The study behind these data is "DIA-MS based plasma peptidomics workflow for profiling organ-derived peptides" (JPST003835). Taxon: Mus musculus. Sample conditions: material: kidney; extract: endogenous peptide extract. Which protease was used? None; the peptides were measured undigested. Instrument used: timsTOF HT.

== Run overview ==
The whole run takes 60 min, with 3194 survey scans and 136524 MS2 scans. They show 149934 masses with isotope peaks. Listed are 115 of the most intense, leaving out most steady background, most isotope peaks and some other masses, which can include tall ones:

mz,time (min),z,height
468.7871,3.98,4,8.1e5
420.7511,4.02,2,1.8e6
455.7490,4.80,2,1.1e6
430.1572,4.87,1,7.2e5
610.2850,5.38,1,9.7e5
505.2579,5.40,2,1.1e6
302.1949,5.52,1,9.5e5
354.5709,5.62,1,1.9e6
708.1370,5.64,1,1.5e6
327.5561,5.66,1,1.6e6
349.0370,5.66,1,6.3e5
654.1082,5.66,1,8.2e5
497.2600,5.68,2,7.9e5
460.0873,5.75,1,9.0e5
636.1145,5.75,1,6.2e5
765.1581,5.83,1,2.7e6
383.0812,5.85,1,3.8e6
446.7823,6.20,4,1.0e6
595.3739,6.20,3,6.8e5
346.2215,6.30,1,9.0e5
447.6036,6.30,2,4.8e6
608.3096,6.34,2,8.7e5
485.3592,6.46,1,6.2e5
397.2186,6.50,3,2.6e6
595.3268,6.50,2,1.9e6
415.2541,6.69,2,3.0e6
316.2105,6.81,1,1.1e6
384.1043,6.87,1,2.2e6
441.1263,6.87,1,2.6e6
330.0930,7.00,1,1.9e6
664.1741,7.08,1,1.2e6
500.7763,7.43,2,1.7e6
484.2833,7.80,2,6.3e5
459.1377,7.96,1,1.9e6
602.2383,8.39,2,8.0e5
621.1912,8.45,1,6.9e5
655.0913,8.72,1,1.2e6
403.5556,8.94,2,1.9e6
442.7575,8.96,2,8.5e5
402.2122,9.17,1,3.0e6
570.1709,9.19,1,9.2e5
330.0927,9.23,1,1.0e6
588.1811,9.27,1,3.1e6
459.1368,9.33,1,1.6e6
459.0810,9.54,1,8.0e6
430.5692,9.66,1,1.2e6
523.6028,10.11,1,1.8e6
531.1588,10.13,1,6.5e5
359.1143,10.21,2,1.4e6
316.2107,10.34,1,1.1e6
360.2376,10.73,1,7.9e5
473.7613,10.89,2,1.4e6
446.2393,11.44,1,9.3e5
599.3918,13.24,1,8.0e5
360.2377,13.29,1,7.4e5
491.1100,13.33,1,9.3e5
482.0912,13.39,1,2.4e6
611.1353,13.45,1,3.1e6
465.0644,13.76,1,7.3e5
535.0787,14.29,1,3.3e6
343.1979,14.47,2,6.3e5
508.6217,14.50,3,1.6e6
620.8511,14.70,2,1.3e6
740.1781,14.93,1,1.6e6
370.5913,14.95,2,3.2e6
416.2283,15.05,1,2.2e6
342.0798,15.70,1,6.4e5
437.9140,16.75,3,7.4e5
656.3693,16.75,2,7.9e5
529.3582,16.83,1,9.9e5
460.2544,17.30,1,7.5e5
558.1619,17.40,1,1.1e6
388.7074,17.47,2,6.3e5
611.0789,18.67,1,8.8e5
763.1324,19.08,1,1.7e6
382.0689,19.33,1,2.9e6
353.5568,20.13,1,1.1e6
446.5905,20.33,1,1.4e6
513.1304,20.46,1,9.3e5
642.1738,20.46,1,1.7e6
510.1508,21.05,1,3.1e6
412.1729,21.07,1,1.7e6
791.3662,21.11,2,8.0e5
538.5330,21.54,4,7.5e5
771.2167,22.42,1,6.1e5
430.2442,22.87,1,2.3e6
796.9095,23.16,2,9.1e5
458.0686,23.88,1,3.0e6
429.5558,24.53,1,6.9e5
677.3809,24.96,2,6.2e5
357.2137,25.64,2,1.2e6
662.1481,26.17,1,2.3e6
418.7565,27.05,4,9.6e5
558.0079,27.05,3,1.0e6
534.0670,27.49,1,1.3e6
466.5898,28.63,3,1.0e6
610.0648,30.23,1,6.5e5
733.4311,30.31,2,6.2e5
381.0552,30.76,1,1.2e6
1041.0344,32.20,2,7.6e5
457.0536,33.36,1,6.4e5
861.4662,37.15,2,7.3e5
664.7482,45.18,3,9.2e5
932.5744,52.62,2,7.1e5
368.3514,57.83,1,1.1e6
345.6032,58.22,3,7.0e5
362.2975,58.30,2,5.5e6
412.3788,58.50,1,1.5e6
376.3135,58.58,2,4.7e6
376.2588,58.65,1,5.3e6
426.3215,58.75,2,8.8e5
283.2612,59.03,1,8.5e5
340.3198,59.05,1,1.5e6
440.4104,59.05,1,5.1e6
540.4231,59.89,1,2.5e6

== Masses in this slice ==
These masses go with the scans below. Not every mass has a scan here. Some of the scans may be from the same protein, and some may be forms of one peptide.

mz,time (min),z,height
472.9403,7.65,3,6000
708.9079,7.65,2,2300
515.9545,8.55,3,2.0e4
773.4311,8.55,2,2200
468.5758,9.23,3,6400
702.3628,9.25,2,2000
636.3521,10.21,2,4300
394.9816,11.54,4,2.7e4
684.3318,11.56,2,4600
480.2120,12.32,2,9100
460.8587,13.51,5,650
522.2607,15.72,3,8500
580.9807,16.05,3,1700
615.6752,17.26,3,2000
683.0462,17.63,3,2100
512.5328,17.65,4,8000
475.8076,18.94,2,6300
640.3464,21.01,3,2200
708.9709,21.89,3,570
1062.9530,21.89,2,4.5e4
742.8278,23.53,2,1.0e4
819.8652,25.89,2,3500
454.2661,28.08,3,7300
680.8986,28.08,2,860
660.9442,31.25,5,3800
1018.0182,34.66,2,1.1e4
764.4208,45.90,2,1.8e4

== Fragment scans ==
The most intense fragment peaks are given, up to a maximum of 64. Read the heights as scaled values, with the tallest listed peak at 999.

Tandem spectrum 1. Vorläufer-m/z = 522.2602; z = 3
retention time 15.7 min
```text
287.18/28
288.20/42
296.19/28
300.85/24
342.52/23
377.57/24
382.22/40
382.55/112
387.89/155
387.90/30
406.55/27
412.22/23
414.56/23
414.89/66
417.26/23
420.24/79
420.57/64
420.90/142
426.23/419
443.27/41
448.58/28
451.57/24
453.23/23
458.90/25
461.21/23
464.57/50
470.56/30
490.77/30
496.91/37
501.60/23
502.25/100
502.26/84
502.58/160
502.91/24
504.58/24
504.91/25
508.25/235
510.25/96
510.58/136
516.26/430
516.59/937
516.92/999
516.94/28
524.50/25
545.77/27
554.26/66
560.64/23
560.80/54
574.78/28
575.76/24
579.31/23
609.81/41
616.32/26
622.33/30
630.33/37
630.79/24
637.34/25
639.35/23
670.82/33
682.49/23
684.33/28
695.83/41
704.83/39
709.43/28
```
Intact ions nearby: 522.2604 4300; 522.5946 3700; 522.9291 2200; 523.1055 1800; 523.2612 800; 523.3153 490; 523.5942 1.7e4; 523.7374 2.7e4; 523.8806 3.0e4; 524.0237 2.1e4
Top candidate: not identified

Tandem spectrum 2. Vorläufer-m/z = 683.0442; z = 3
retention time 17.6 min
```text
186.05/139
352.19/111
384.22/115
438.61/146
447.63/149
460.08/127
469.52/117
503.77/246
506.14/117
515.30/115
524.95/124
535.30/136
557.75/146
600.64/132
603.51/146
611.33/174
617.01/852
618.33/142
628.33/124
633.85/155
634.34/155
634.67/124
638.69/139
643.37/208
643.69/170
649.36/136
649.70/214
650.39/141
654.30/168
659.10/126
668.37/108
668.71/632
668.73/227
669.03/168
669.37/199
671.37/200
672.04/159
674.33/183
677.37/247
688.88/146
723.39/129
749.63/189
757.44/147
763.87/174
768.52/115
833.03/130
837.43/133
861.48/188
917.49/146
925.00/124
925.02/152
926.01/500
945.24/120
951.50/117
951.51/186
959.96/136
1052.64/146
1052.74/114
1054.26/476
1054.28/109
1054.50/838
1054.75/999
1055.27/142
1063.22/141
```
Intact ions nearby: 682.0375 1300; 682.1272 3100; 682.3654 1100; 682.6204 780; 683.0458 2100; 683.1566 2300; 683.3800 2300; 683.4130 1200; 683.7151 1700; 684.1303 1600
Top candidate: TPKGSSLKIEERAEFLNK
Probability: 90%
Source protein: Caldesmon 1 (Cald1, E9QA15)
Explained peaks:
mz,ion
352.19,y(6)-H2O(2+)
384.22,b(4)
503.77,y(8)(2+)
617.01,y(16)(3+)
649.36,y(17)(3+)
671.37,b(7)
677.37,precursor-NH3(3+)
688.88,y(11)(2+)
925.02,y(16)(2+)

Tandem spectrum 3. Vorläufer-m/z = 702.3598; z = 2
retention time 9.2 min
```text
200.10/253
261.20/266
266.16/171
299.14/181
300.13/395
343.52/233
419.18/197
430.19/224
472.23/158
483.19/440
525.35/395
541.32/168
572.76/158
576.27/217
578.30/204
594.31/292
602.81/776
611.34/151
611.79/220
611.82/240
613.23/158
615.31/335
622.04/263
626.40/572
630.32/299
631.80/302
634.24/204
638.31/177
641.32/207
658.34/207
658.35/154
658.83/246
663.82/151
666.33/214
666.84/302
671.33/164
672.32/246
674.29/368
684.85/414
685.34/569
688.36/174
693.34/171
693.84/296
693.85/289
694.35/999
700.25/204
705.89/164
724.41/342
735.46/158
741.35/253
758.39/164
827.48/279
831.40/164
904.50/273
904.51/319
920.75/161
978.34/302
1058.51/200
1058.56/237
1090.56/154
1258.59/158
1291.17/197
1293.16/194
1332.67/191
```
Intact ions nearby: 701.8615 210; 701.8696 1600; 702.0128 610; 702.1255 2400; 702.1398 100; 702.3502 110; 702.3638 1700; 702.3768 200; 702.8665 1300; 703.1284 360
Top candidate: AQNGEFMTHKLK
Probability: 99%
Source protein: Caldesmon 1 (Cald1, E9QA15)
Explained peaks:
mz,ion
200.10,b(2)
483.19,b(5)-NH3
525.35,y(4)
572.76,b(10)(2+)
594.31,y(10)-NH3(2+)
602.81,y(10)(2+)
626.40,y(5)
658.34,y(11)-NH3(2+)
666.84,y(11)(2+)
693.84,precursor-NH3(2+)
904.51,y(7)
1090.56,y(9)
1332.67,y(11)

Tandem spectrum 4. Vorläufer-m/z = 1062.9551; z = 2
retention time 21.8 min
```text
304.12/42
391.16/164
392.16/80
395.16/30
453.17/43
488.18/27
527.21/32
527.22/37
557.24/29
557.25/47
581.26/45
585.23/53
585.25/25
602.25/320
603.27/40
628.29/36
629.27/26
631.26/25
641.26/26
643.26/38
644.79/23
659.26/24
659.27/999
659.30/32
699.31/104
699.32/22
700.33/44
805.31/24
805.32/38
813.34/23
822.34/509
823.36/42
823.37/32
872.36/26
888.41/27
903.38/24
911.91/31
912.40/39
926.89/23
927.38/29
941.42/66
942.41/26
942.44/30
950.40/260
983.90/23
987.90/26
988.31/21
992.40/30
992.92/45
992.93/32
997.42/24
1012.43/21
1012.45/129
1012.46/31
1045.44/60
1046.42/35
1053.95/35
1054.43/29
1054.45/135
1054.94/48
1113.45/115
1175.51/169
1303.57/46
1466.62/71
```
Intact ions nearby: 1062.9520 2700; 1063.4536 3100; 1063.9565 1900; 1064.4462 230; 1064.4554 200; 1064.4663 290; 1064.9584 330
Top candidate: (ac)-VDYHAANQAYQYGPNSGGGN
Probability: 99%
Source protein: Alpha-actinin-4 (Actn4, P57780)
Explained peaks:
mz,ion
304.12,y(4)
391.16,y(5)
488.18,y(6)-NH3
557.24,b(4)
585.23,y(7)-NH3
602.25,y(7)
641.26,y(8)-H2O
659.27,y(8)
699.31,b(6)
805.31,y(9)-NH3
813.34,b(7)
822.34,y(9)
941.42,b(8)
950.40,y(10)
983.90,y(19)-NH3(2+)
992.40,y(19)(2+)
1012.45,b(9)
1053.95,precursor-H2O(2+)
1054.45,precursor-NH3(2+)
1113.45,y(11)
1175.51,b(10)
1303.57,b(11)
1466.62,b(12)

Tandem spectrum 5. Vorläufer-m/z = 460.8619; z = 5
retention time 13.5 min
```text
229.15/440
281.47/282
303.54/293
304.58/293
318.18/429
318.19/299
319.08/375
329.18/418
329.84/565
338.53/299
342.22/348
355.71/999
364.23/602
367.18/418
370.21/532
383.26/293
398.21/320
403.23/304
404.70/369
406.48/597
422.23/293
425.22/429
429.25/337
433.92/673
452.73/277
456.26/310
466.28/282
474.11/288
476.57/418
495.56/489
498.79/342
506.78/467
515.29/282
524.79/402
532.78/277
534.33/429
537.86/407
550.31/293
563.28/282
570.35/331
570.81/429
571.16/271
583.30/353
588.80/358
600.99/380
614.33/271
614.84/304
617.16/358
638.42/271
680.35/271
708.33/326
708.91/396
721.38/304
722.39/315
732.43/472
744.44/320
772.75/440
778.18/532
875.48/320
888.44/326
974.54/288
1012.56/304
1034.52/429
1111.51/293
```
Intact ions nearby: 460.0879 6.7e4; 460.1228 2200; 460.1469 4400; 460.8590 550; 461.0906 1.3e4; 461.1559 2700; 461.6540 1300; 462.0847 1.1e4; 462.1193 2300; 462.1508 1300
Top candidate: GKRNLWEKQSVDKVTSPTKV
Probability: 90%
Source protein: Caldesmon 1 (Cald1, E9QA15)
Explained peaks:
mz,ion
342.22,b(3)
456.26,b(4)
506.78,b(8)(2+)
570.81,b(9)(2+)
614.33,b(10)(2+)
614.84,b(10)(2+) iso1
708.91,y(13)(2+)
721.38,b(12)(2+)
974.54,y(9)
1012.56,b(8)

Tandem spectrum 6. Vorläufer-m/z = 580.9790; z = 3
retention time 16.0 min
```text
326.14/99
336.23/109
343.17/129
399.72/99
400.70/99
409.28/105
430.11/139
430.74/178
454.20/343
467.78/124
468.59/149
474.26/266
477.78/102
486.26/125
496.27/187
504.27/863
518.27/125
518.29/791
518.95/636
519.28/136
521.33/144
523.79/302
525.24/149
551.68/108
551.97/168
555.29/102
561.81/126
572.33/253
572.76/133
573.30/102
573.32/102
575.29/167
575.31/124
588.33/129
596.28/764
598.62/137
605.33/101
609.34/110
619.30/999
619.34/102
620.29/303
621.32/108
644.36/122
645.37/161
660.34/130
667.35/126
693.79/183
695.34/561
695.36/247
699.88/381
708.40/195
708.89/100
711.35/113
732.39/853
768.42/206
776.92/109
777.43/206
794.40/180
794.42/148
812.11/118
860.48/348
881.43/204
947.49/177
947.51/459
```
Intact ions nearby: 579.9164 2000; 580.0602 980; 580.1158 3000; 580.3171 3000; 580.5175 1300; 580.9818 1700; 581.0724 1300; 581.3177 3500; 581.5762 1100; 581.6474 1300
Top candidate: STHQAAVVSKIDSRLE
Probability: 99%
Source protein: Caldesmon 1 (Cald1, E9QA15)
Explained peaks:
mz,ion
326.14,b(3)
430.74,y(7)(2+)
454.20,b(4)
474.26,y(8)(2+)
486.26,y(4)-H2O
496.27,b(10)-H2O(2+)
504.27,y(4)
518.29,y(14)(3+)
523.79,y(9)(2+)
525.24,b(5)
551.97,y(15)(3+)
561.81,b(11)(2+)
573.32,y(10)(2+)
575.31,precursor-NH3(3+)
596.28,b(6)
619.30,y(5)
619.34,b(12)(2+)
644.36,y(12)(2+)
667.35,a(7)
695.34,b(7)
699.88,y(13)-NH3(2+)
708.40,y(13)(2+)
732.39,y(6)
768.42,y(14)-NH3(2+)
776.92,y(14)(2+)
794.42,b(8)
860.48,y(7)
881.43,b(9)
947.51,y(8)

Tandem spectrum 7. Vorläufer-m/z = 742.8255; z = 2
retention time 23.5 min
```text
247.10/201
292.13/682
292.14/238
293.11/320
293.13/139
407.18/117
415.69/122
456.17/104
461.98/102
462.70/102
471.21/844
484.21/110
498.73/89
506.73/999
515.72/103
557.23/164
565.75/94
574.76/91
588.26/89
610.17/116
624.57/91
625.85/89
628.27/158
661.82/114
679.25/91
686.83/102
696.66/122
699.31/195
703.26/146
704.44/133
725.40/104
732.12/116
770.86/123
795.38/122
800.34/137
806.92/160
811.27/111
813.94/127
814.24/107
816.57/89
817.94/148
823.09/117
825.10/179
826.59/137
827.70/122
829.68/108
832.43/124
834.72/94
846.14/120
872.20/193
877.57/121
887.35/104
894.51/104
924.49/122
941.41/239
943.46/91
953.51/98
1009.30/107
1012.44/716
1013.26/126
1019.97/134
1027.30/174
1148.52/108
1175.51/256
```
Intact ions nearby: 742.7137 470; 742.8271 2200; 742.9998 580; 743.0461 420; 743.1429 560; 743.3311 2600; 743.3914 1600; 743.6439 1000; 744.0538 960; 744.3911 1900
Against scan 4, this peptide measures about 640.26 Da lighter. The peaks in common include that scan's b(4), b(6), b(8), b(9) and b(10).
Top candidate: (ac)-VDYHAANQAYQY
Probability: 99%
Source protein: Alpha-actinin-4 (Actn4, P57780)
Explained peaks:
mz,ion
292.13,y(2)-H2O
293.11,y(2)-NH3
407.18,b(7)(2+)
456.17,y(3)-NH3
462.70,b(8)-NH3(2+)
471.21,b(8)(2+)
506.73,b(9)(2+)
557.23,b(4)
588.26,b(10)(2+)
628.27,b(5)
699.31,b(6)
941.41,b(8)
1012.44,b(9)
1175.51,b(10)

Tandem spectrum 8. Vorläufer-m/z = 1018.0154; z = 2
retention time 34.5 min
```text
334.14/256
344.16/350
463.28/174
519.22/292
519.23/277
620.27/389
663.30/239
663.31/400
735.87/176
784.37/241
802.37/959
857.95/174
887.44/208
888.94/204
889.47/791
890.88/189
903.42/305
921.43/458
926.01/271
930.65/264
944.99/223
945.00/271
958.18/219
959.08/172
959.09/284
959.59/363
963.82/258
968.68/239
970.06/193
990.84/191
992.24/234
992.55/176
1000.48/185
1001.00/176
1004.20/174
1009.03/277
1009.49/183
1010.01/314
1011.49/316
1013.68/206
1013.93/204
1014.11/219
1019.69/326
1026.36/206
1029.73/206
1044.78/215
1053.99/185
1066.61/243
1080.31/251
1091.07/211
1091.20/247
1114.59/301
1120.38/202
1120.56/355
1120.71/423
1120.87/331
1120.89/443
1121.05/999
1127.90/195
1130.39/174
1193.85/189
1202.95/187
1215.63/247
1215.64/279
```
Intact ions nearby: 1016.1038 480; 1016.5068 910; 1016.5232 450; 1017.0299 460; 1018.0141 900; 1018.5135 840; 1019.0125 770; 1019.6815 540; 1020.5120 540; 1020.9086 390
Top candidate: GSNPYTTVTPQIINSKWE
Probability: 90%
Source protein: Alpha-actinin-4 (Actn4, P57780)
Explained peaks:
mz,ion
334.14,y(2)
519.22,b(5)
620.27,b(6)
663.31,y(5)
802.37,b(8)-H2O
889.47,y(7)
903.42,b(9)-H2O
921.43,b(9)
1000.48,b(10)-H2O
1009.49,precursor-NH3(2+)
1114.59,y(9)
1215.64,y(10)

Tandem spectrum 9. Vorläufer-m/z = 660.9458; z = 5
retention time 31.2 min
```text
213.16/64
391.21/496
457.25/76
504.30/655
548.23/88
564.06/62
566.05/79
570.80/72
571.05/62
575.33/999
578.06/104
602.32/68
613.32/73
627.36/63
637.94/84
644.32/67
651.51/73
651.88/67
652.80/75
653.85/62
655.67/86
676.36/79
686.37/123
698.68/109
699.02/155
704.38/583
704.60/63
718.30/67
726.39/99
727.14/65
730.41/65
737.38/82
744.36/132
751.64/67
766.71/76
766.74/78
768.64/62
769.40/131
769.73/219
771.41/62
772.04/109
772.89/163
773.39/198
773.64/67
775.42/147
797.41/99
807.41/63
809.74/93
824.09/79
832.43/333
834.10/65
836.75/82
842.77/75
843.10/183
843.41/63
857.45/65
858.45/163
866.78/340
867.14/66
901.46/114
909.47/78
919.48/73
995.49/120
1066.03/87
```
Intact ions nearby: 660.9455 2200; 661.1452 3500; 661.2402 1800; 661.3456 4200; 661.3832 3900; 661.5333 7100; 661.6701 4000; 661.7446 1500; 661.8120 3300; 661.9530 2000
Top candidate: not identified

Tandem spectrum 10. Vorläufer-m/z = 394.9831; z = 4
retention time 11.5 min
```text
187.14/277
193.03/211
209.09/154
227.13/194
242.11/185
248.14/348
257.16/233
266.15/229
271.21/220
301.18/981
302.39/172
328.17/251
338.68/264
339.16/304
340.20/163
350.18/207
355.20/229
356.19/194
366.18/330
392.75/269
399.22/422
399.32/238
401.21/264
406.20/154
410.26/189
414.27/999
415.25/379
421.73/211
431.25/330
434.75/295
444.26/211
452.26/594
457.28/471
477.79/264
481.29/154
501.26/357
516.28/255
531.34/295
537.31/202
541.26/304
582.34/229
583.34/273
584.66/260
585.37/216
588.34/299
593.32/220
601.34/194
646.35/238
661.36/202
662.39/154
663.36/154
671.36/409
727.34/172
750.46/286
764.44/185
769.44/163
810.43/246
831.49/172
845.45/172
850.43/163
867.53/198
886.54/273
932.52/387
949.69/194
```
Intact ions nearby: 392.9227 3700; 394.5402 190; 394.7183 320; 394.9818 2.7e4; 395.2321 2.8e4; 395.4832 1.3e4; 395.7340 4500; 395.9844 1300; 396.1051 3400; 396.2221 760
Top candidate: no peptide assigned

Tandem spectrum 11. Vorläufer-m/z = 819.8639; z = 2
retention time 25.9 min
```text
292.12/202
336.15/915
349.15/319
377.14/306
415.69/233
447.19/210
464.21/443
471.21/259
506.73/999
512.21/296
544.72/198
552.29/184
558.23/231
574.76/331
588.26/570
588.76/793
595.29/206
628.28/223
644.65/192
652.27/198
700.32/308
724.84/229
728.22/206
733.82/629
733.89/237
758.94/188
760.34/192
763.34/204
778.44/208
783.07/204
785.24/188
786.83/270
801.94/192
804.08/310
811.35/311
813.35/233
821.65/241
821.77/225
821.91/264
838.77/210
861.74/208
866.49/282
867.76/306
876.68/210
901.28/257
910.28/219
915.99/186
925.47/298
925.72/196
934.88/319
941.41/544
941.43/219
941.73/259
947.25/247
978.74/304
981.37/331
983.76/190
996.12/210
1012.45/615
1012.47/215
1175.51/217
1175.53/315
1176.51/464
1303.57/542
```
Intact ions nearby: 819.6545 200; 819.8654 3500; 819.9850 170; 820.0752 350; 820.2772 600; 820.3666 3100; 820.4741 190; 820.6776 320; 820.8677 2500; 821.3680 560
Compared with scan 7, this peptide measures about 154.08 Da heavier. Recurring here: scan 7's b(5), b(8), b(8)(2+), b(9), b(9)(2+), b(10) and b(10)(2+).
Top candidate: (ac)-VDYHAANQAYQYGP
Probability: 99%
Source protein: Alpha-actinin-4 (Actn4, P57780)
Explained peaks:
mz,ion
336.15,y(3)
349.15,internal QYG
447.19,y(4)-NH3
464.21,y(4)
471.21,b(8)(2+)
506.73,b(9)(2+)
512.21,internal YQYG
588.26,b(10)(2+)
588.76,b(10)(2+) iso1
628.28,b(5)
733.82,b(12)(2+)
811.35,precursor-NH3(2+)
813.35,b(7)
941.41,b(8)
1012.45,b(9)
1175.51,b(10)
1303.57,b(11)

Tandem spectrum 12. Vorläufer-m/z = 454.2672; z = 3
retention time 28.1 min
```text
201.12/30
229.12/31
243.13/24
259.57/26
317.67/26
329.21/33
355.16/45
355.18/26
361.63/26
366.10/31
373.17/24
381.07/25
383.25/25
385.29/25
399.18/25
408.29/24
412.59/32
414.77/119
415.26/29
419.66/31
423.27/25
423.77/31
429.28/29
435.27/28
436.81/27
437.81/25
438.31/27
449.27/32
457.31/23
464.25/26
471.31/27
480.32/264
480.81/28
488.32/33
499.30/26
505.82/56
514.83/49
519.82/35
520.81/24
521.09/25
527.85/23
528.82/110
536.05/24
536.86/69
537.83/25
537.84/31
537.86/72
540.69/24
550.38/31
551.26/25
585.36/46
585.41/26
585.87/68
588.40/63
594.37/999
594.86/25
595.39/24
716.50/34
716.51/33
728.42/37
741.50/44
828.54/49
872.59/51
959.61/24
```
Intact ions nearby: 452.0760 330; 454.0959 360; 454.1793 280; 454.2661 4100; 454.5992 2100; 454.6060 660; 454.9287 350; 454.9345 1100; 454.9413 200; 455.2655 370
Top candidate: (ac)-MDLSGVKKKSLL
Probability: 99%
Source protein: RNA-binding protein with serine-rich domain 1 (Rnps1, Q99M28)
Explained peaks:
mz,ion
201.12,internal LS
229.12,internal DL
373.17,internal DLSG
385.29,internal KKK
408.29,y(7)(2+)
457.31,internal KKSL
471.31,y(9)-H2O(2+)
480.32,y(9)(2+)
527.85,y(10)-H2O(2+)
536.86,y(10)(2+)
585.36,y(11)-H2O(2+)
585.87,y(11)-NH3(2+)
588.40,y(5)
594.37,y(11)(2+)
716.50,y(6)
872.59,y(8)
959.61,y(9)

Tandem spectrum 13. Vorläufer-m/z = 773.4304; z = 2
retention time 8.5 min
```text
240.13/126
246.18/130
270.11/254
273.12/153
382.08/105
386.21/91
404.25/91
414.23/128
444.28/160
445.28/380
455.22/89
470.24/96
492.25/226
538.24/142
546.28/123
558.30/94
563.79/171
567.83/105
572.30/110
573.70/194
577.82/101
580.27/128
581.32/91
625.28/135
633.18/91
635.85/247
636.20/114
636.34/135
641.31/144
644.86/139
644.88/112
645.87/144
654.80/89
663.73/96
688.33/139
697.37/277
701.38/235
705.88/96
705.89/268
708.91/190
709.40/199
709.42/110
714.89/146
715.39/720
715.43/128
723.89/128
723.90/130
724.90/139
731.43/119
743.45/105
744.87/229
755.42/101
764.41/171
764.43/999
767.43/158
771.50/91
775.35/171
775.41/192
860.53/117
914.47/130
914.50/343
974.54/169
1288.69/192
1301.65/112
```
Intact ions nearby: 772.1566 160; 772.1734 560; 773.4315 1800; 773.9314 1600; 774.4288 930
Top candidate: EKQSVDKVTSPTKV
Probability: 99%
Source protein: Caldesmon 1 (Cald1, E9QA15)
Explained peaks:
mz,ion
240.13,b(2)-H2O
246.18,y(2)
386.21,b(3)
414.23,internal SPTK
444.28,y(4)
455.22,b(4)-H2O
572.30,b(5)
635.85,y(12)-H2O(2+)
636.34,y(12)-NH3(2+)
644.86,y(12)(2+)
705.89,b(13)-H2O(2+)
708.91,y(13)(2+)
709.40,y(13)(2+) iso1
714.89,b(13)(2+)
731.43,y(7)
764.43,precursor-H2O(2+)
914.50,b(8)
974.54,y(9)
1288.69,y(12)

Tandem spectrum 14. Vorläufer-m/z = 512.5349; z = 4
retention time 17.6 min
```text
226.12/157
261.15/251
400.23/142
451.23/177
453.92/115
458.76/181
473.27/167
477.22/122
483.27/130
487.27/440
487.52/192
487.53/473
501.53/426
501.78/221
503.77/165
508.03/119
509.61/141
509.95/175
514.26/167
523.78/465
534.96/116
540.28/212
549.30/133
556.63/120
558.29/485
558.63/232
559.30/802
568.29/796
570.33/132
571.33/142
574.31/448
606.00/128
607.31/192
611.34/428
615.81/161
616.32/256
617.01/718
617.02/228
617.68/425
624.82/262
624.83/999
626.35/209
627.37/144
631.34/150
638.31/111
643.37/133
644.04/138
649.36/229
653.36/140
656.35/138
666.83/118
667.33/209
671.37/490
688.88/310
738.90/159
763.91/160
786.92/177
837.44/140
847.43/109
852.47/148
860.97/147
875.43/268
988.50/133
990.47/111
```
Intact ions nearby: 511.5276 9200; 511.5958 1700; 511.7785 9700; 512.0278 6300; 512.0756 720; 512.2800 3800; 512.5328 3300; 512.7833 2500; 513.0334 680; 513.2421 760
Same neutral mass as scan 2, in a different charge state and at about the same time. Shared peaks include that scan's b(7), y(8)(2+), y(11)(2+), y(16)(3+) and y(17)(3+).
Top candidate: TPKGSSLKIEERAEFLNK
Probability: 99%
Source protein: Caldesmon 1 (Cald1, E9QA15)
Explained peaks:
mz,ion
261.15,y(2)
400.23,b(8)(2+)
487.27,y(17)(4+)
487.53,y(17)(4+) iso1
503.77,y(8)(2+)
508.03,precursor-H2O(4+)
509.61,b(14)(3+)
509.95,b(14)(3+) iso1
540.28,b(6)-H2O
558.29,b(6)
558.63,b(15)(3+)
568.29,y(9)(2+)
570.33,internal PKGSSL
574.31,y(15)(3+)
616.32,y(10)-NH3(2+)
617.01,y(16)(3+)
624.83,y(10)(2+)
643.37,a(7)
649.36,y(17)(3+)
653.36,b(7)-H2O
671.37,b(7)
688.88,y(11)(2+)
763.91,b(14)(2+)
837.44,b(15)(2+)
860.97,y(15)(2+)

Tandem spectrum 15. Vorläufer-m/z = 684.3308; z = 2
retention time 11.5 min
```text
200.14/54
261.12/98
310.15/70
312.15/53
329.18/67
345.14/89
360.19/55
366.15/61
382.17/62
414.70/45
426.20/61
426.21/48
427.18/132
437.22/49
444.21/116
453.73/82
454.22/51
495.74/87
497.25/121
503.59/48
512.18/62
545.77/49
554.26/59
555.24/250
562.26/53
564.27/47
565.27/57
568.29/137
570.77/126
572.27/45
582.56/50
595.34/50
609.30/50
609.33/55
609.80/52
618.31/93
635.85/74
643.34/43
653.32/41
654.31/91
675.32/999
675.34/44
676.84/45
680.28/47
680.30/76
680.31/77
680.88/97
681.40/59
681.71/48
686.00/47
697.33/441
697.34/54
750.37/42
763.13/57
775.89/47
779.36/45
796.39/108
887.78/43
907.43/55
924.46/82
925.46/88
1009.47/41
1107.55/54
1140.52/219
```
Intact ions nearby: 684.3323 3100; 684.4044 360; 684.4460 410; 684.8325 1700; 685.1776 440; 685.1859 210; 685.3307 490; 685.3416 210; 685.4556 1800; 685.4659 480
Top candidate: QVTDQVEAHVQN
Probability: 99%
Source protein: Caldesmon 1 (Cald1, E9QA15)
Explained peaks:
mz,ion
200.14,a(2)
261.12,y(2)
312.15,b(3)-NH3
329.18,b(3)
345.14,internal TDQ
360.19,y(3)
426.20,b(4)-H2O
427.18,b(4)-NH3
437.22,internal VEAH
444.21,b(4)
453.73,y(8)-H2O(2+)
454.22,y(8)-NH3(2+)
495.74,b(9)-H2O(2+)
497.25,y(4)
545.77,b(10)-NH3(2+)
554.26,b(5)-H2O
555.24,b(5)-NH3
562.26,y(10)-NH3(2+)
568.29,y(5)
570.77,y(10)(2+)
572.27,b(5)
609.30,b(11)-H2O(2+)
609.80,b(11)-NH3(2+)
618.31,b(11)(2+)
653.32,b(6)-H2O
654.31,b(6)-NH3
675.32,precursor-H2O(2+)
680.30,y(6)-NH3
697.33,y(6)
779.36,y(7)-NH3
796.39,y(7)
907.43,y(8)-NH3
924.46,y(8)
925.46,y(8) iso1
1107.55,b(10)
1140.52,y(10)

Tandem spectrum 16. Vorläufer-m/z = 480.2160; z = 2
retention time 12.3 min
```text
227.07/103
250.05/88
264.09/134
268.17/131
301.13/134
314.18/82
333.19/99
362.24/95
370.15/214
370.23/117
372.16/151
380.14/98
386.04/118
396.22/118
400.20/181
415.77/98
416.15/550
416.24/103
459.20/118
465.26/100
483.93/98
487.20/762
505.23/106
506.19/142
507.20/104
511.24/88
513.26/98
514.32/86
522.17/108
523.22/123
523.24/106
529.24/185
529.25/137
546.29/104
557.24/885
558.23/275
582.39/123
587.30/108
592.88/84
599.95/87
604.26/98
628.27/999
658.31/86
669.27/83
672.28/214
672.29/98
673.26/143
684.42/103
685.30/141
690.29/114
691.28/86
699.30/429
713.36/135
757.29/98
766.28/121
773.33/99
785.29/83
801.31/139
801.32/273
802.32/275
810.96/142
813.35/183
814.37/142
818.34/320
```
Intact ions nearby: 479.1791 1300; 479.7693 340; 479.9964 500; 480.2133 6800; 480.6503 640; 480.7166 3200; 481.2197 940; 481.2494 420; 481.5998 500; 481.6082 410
Compared with scan 7, the neutral mass is about 525.22 Da lighter. Recurring here: that scan's b(4), b(5) and b(6).
Top candidate: (ac)-VDYHAANQ
Probability: 99%
Source protein: Alpha-actinin-4 (Actn4, P57780)
Explained peaks:
mz,ion
372.16,internal YHA
416.15,internal DYH
487.20,internal DYHA
523.22,y(5)-NH3
529.24,a(4)
557.24,b(4)
628.27,b(5)
699.30,b(6)
801.32,y(7)-NH3
802.32,y(7)-NH3 iso1
813.35,b(7)
818.34,y(7)

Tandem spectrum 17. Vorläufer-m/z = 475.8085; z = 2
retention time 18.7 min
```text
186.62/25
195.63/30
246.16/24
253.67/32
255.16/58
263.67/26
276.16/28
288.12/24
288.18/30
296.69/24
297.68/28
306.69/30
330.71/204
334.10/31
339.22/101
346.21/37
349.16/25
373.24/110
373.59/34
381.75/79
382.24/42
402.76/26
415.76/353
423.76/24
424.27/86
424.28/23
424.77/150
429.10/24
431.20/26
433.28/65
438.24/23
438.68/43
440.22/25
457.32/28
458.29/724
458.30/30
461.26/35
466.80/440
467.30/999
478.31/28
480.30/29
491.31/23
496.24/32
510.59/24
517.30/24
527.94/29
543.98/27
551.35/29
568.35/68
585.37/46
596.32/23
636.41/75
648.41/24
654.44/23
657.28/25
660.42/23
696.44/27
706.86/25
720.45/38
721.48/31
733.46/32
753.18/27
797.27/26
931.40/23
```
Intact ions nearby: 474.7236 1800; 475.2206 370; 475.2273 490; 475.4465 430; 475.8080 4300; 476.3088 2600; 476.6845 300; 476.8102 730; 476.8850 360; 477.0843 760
Top candidate: unidentified

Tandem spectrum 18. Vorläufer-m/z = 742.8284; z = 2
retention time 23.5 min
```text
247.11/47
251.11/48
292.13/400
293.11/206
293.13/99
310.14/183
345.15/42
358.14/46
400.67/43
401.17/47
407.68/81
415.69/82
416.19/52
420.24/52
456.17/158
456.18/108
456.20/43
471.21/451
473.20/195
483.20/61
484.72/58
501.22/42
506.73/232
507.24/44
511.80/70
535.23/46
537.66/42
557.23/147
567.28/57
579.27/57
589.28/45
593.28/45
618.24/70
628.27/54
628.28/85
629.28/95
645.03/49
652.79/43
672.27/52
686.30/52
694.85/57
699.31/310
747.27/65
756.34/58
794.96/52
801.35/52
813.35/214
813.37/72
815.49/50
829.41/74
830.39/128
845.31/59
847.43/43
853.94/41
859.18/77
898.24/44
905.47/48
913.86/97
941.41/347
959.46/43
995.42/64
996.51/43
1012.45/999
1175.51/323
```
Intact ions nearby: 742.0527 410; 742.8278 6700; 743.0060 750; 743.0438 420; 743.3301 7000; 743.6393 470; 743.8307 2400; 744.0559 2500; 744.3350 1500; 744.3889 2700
Same precursor as scan 7 and at about the same time. Recurring here: scan 7's b(4), b(5), b(6), b(8), b(8)(2+), b(9), b(9)(2+) and b(10).
Top candidate: (ac)-VDYHAANQAYQY
Probability: 99%
Source protein: Alpha-actinin-4 (Actn4, P57780)
Explained peaks:
mz,ion
292.13,y(2)-H2O
293.11,y(2)-NH3
310.14,y(2)
456.17,y(3)-NH3
471.21,b(8)(2+)
473.20,y(3)
506.73,b(9)(2+)
557.23,b(4)
628.28,b(5)
699.31,b(6)
813.35,b(7)
941.41,b(8)
995.42,b(9)-NH3
1012.45,b(9)
1175.51,b(10)

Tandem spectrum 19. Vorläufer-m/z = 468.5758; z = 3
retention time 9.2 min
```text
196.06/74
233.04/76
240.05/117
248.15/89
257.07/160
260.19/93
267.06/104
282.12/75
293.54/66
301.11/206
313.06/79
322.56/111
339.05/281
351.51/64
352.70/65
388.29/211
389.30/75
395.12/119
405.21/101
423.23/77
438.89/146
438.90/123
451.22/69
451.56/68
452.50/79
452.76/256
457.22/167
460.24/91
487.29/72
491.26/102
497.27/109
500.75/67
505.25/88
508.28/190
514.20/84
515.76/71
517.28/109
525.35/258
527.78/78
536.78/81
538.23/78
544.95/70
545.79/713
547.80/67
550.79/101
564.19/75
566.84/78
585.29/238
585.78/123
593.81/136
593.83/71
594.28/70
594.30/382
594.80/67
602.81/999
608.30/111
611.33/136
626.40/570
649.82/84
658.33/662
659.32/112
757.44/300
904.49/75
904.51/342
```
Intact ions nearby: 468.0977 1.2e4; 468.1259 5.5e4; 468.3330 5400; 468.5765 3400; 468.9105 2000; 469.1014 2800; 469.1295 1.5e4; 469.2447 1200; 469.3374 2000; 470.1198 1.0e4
The same neutral mass as scan 3, in a different charge state and at about the same time. Shared peaks include scan 3's y(4), y(5), y(7) and y(10)(2+).
Top candidate: AQNGEFMTHKLK
Probability: 99%
Source protein: Caldesmon 1 (Cald1, E9QA15)
Explained peaks:
mz,ion
260.19,y(2)
301.11,internal NGE
388.29,y(3)
452.76,y(7)(2+)
508.28,y(8)-H2O(2+)
517.28,y(8)(2+)
525.35,y(4)
536.78,y(9)-H2O(2+)
545.79,y(9)(2+)
593.81,y(10)-H2O(2+)
594.30,y(10)-NH3(2+)
602.81,y(10)(2+)
626.40,y(5)
658.33,y(11)-NH3(2+)
757.44,y(6)
904.51,y(7)

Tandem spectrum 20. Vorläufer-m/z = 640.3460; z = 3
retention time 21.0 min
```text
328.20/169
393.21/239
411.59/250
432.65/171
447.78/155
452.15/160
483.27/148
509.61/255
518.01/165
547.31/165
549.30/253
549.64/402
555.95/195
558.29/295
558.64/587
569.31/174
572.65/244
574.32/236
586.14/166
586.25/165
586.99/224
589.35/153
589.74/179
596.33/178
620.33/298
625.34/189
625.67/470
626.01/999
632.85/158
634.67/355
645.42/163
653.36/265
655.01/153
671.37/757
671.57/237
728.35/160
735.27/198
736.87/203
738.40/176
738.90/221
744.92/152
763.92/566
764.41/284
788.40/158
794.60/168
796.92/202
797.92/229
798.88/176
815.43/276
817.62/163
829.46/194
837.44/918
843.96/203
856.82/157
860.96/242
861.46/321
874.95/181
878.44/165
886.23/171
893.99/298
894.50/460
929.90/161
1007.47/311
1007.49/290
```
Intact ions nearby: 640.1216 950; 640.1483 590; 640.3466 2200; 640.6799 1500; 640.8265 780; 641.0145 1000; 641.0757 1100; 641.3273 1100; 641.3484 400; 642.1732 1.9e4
Compared with scan 14, the neutral mass is about 128.09 Da lighter. Shared peaks include scan 14's b(6), b(7), b(14)(2+) and b(15)(2+). Shifted by that mass, divided by the ion's charge: scan 14's y(15)(2+) to 796.92 (y(14)(2+) here).
Top candidate: TPKGSSLKIEERAEFLN
Probability: 99%
Source protein: Caldesmon 1 (Cald1, E9QA15)
Explained peaks:
mz,ion
393.21,y(3)
447.78,b(9)-H2O(2+)
558.29,b(6)
634.67,precursor-NH3(3+)
653.36,b(7)-H2O
671.37,b(7)
763.92,b(14)(2+)
788.40,y(14)-NH3(2+)
796.92,y(14)(2+)
837.44,b(15)(2+)
860.96,y(15)(2+)
861.46,y(15)(2+) iso1
878.44,y(7)
893.99,b(16)(2+)
894.50,b(16)(2+) iso1
1007.47,y(8)

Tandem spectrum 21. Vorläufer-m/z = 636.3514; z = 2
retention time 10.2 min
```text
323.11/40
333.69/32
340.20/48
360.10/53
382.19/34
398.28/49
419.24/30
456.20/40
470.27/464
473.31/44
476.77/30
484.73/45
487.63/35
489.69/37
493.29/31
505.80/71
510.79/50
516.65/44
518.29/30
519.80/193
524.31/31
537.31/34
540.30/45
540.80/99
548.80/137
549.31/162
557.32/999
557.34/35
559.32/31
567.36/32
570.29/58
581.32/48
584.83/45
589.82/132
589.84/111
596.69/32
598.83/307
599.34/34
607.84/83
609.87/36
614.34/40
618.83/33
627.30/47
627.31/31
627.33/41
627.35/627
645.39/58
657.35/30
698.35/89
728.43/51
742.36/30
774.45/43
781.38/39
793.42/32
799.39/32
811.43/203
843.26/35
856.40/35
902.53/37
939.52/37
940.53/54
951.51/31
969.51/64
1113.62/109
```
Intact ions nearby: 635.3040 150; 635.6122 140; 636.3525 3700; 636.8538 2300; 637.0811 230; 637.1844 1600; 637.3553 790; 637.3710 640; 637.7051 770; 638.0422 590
Top candidate: GTPNKETAGLKVG
Probability: 99%
Source protein: Caldesmon 1 (Cald1, E9QA15)
Explained peaks:
mz,ion
340.20,internal PNK
398.28,y(4)-H2O
473.31,y(5)
540.30,b(11)-H2O(2+)
548.80,y(11)-NH3(2+)
549.31,b(11)(2+)
557.32,y(11)(2+)
570.29,internal PNKET
589.82,b(12)-H2O(2+)
598.83,b(12)(2+)
607.84,y(12)(2+)
627.31,b(6)
627.35,precursor-H2O(2+)
645.39,y(7)
774.45,y(8)
781.38,b(8)-H2O
799.39,b(8)
856.40,b(9)
902.53,y(9)
969.51,b(10)
1113.62,y(11)

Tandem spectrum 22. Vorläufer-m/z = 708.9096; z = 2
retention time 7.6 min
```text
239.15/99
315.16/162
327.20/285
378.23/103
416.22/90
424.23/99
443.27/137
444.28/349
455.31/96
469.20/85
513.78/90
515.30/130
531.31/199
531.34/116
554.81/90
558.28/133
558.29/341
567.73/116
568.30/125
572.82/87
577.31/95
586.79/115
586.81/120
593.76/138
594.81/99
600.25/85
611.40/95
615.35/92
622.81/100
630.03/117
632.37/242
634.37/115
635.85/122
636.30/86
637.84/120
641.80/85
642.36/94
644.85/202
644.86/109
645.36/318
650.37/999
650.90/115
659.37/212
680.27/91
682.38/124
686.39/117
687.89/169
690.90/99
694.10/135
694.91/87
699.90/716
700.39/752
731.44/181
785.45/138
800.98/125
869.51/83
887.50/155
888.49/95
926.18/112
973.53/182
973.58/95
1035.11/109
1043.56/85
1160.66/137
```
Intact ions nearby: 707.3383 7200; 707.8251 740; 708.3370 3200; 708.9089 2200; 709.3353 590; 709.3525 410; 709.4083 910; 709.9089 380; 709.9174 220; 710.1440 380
Relative to scan 13, this peptide measures about 129.04 Da lighter. Recurring here: scan 13's y(4), y(7) and y(12)(2+). Shifted by that mass, divided by the ion's charge: scan 13's b(5) to 443.27 (b(4) here), b(8) to 785.45 (b(7) here), b(13)(2+) to 650.37 (b(12)(2+) here).
Top candidate: KQSVDKVTSPTKV
Probability: 99%
Source protein: Caldesmon 1 (Cald1, E9QA15)
Explained peaks:
mz,ion
443.27,b(4)
444.28,y(4)
531.31,y(5)
558.29,b(5)
577.31,b(11)-H2O(2+)
632.37,y(6)
635.85,y(12)-H2O(2+)
644.86,y(12)(2+)
650.37,b(12)(2+)
686.39,b(6)
699.90,precursor-H2O(2+)
700.39,precursor-NH3(2+)
731.44,y(7)
785.45,b(7)
973.53,b(9)
1160.66,y(11)

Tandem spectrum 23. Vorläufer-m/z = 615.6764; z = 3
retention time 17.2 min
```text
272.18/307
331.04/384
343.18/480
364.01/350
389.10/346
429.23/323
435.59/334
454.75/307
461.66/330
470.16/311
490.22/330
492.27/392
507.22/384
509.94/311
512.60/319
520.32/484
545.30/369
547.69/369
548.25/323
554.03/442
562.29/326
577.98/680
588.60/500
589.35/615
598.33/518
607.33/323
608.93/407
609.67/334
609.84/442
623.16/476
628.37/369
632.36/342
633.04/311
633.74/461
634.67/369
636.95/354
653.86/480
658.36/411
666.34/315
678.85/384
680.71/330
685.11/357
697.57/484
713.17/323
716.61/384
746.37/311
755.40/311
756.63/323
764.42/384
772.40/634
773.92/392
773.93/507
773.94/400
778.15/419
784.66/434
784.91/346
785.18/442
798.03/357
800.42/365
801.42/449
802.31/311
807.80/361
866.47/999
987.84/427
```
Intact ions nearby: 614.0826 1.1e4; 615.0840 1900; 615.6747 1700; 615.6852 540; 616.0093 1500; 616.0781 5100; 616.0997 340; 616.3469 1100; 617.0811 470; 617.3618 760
Top candidate: LWEKQSVDKVTSPTKV
Probability: 90%
Source protein: Caldesmon 1 (Cald1, E9QA15)
Explained peaks:
mz,ion
272.18,a(2)
343.18,b(5)(2+)
577.98,y(15)(3+)
598.33,b(10)-H2O(2+)
607.33,b(10)(2+)
609.67,precursor-H2O(3+)
632.36,y(6)
764.42,y(14)-H2O(2+)
772.40,b(6)
800.42,b(14)(2+)
866.47,y(15)(2+)

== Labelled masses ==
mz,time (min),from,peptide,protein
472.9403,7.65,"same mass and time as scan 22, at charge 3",KQSVDKVTSPTKV,Cald1
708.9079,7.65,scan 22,KQSVDKVTSPTKV,Cald1
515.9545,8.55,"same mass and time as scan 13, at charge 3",EKQSVDKVTSPTKV,Cald1
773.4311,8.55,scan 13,EKQSVDKVTSPTKV,Cald1
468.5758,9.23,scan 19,AQNGEFMTHKLK,Cald1
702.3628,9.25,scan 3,AQNGEFMTHKLK,Cald1
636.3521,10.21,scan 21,GTPNKETAGLKVG,Cald1
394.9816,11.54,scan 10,unassigned,-
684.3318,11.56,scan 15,QVTDQVEAHVQN,Cald1
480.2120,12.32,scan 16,(ac)-VDYHAANQ,Actn4
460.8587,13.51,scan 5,GKRNLWEKQSVDKVTSPTKV,Cald1
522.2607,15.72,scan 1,unassigned,-
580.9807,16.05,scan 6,STHQAAVVSKIDSRLE,Cald1
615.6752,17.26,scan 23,LWEKQSVDKVTSPTKV,Cald1
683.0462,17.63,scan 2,TPKGSSLKIEERAEFLNK,Cald1
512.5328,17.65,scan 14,TPKGSSLKIEERAEFLNK,Cald1
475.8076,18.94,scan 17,unassigned,-
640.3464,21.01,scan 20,TPKGSSLKIEERAEFLN,Cald1
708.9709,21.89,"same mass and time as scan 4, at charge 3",(ac)-VDYHAANQAYQYGPNSGGGN,Actn4
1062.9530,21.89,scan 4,(ac)-VDYHAANQAYQYGPNSGGGN,Actn4
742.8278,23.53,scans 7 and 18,(ac)-VDYHAANQAYQY,Actn4
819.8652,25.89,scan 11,(ac)-VDYHAANQAYQYGP,Actn4
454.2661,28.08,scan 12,(ac)-MDLSGVKKKSLL,Rnps1
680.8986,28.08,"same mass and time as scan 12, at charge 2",(ac)-MDLSGVKKKSLL,Rnps1
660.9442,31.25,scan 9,unassigned,-
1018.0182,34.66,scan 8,GSNPYTTVTPQIINSKWE,Actn4
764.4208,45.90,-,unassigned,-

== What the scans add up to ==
- Scans 2, 3, 5, 6, 13, 14, 15, 19, 20, 21, 22 and 23: 10 peptides of Caldesmon 1 (Cald1, E9QA15). These scans cover residues 61-72, 470-481, 614-631, 640-655, 704-716 and 749-768 of its 768 residues.
- Scans 4, 7, 8, 11, 16 and 18: 5 peptides of Alpha-actinin-4 (Actn4, P57780). These scans cover residues 2-21 and 608-625 of its 912 residues.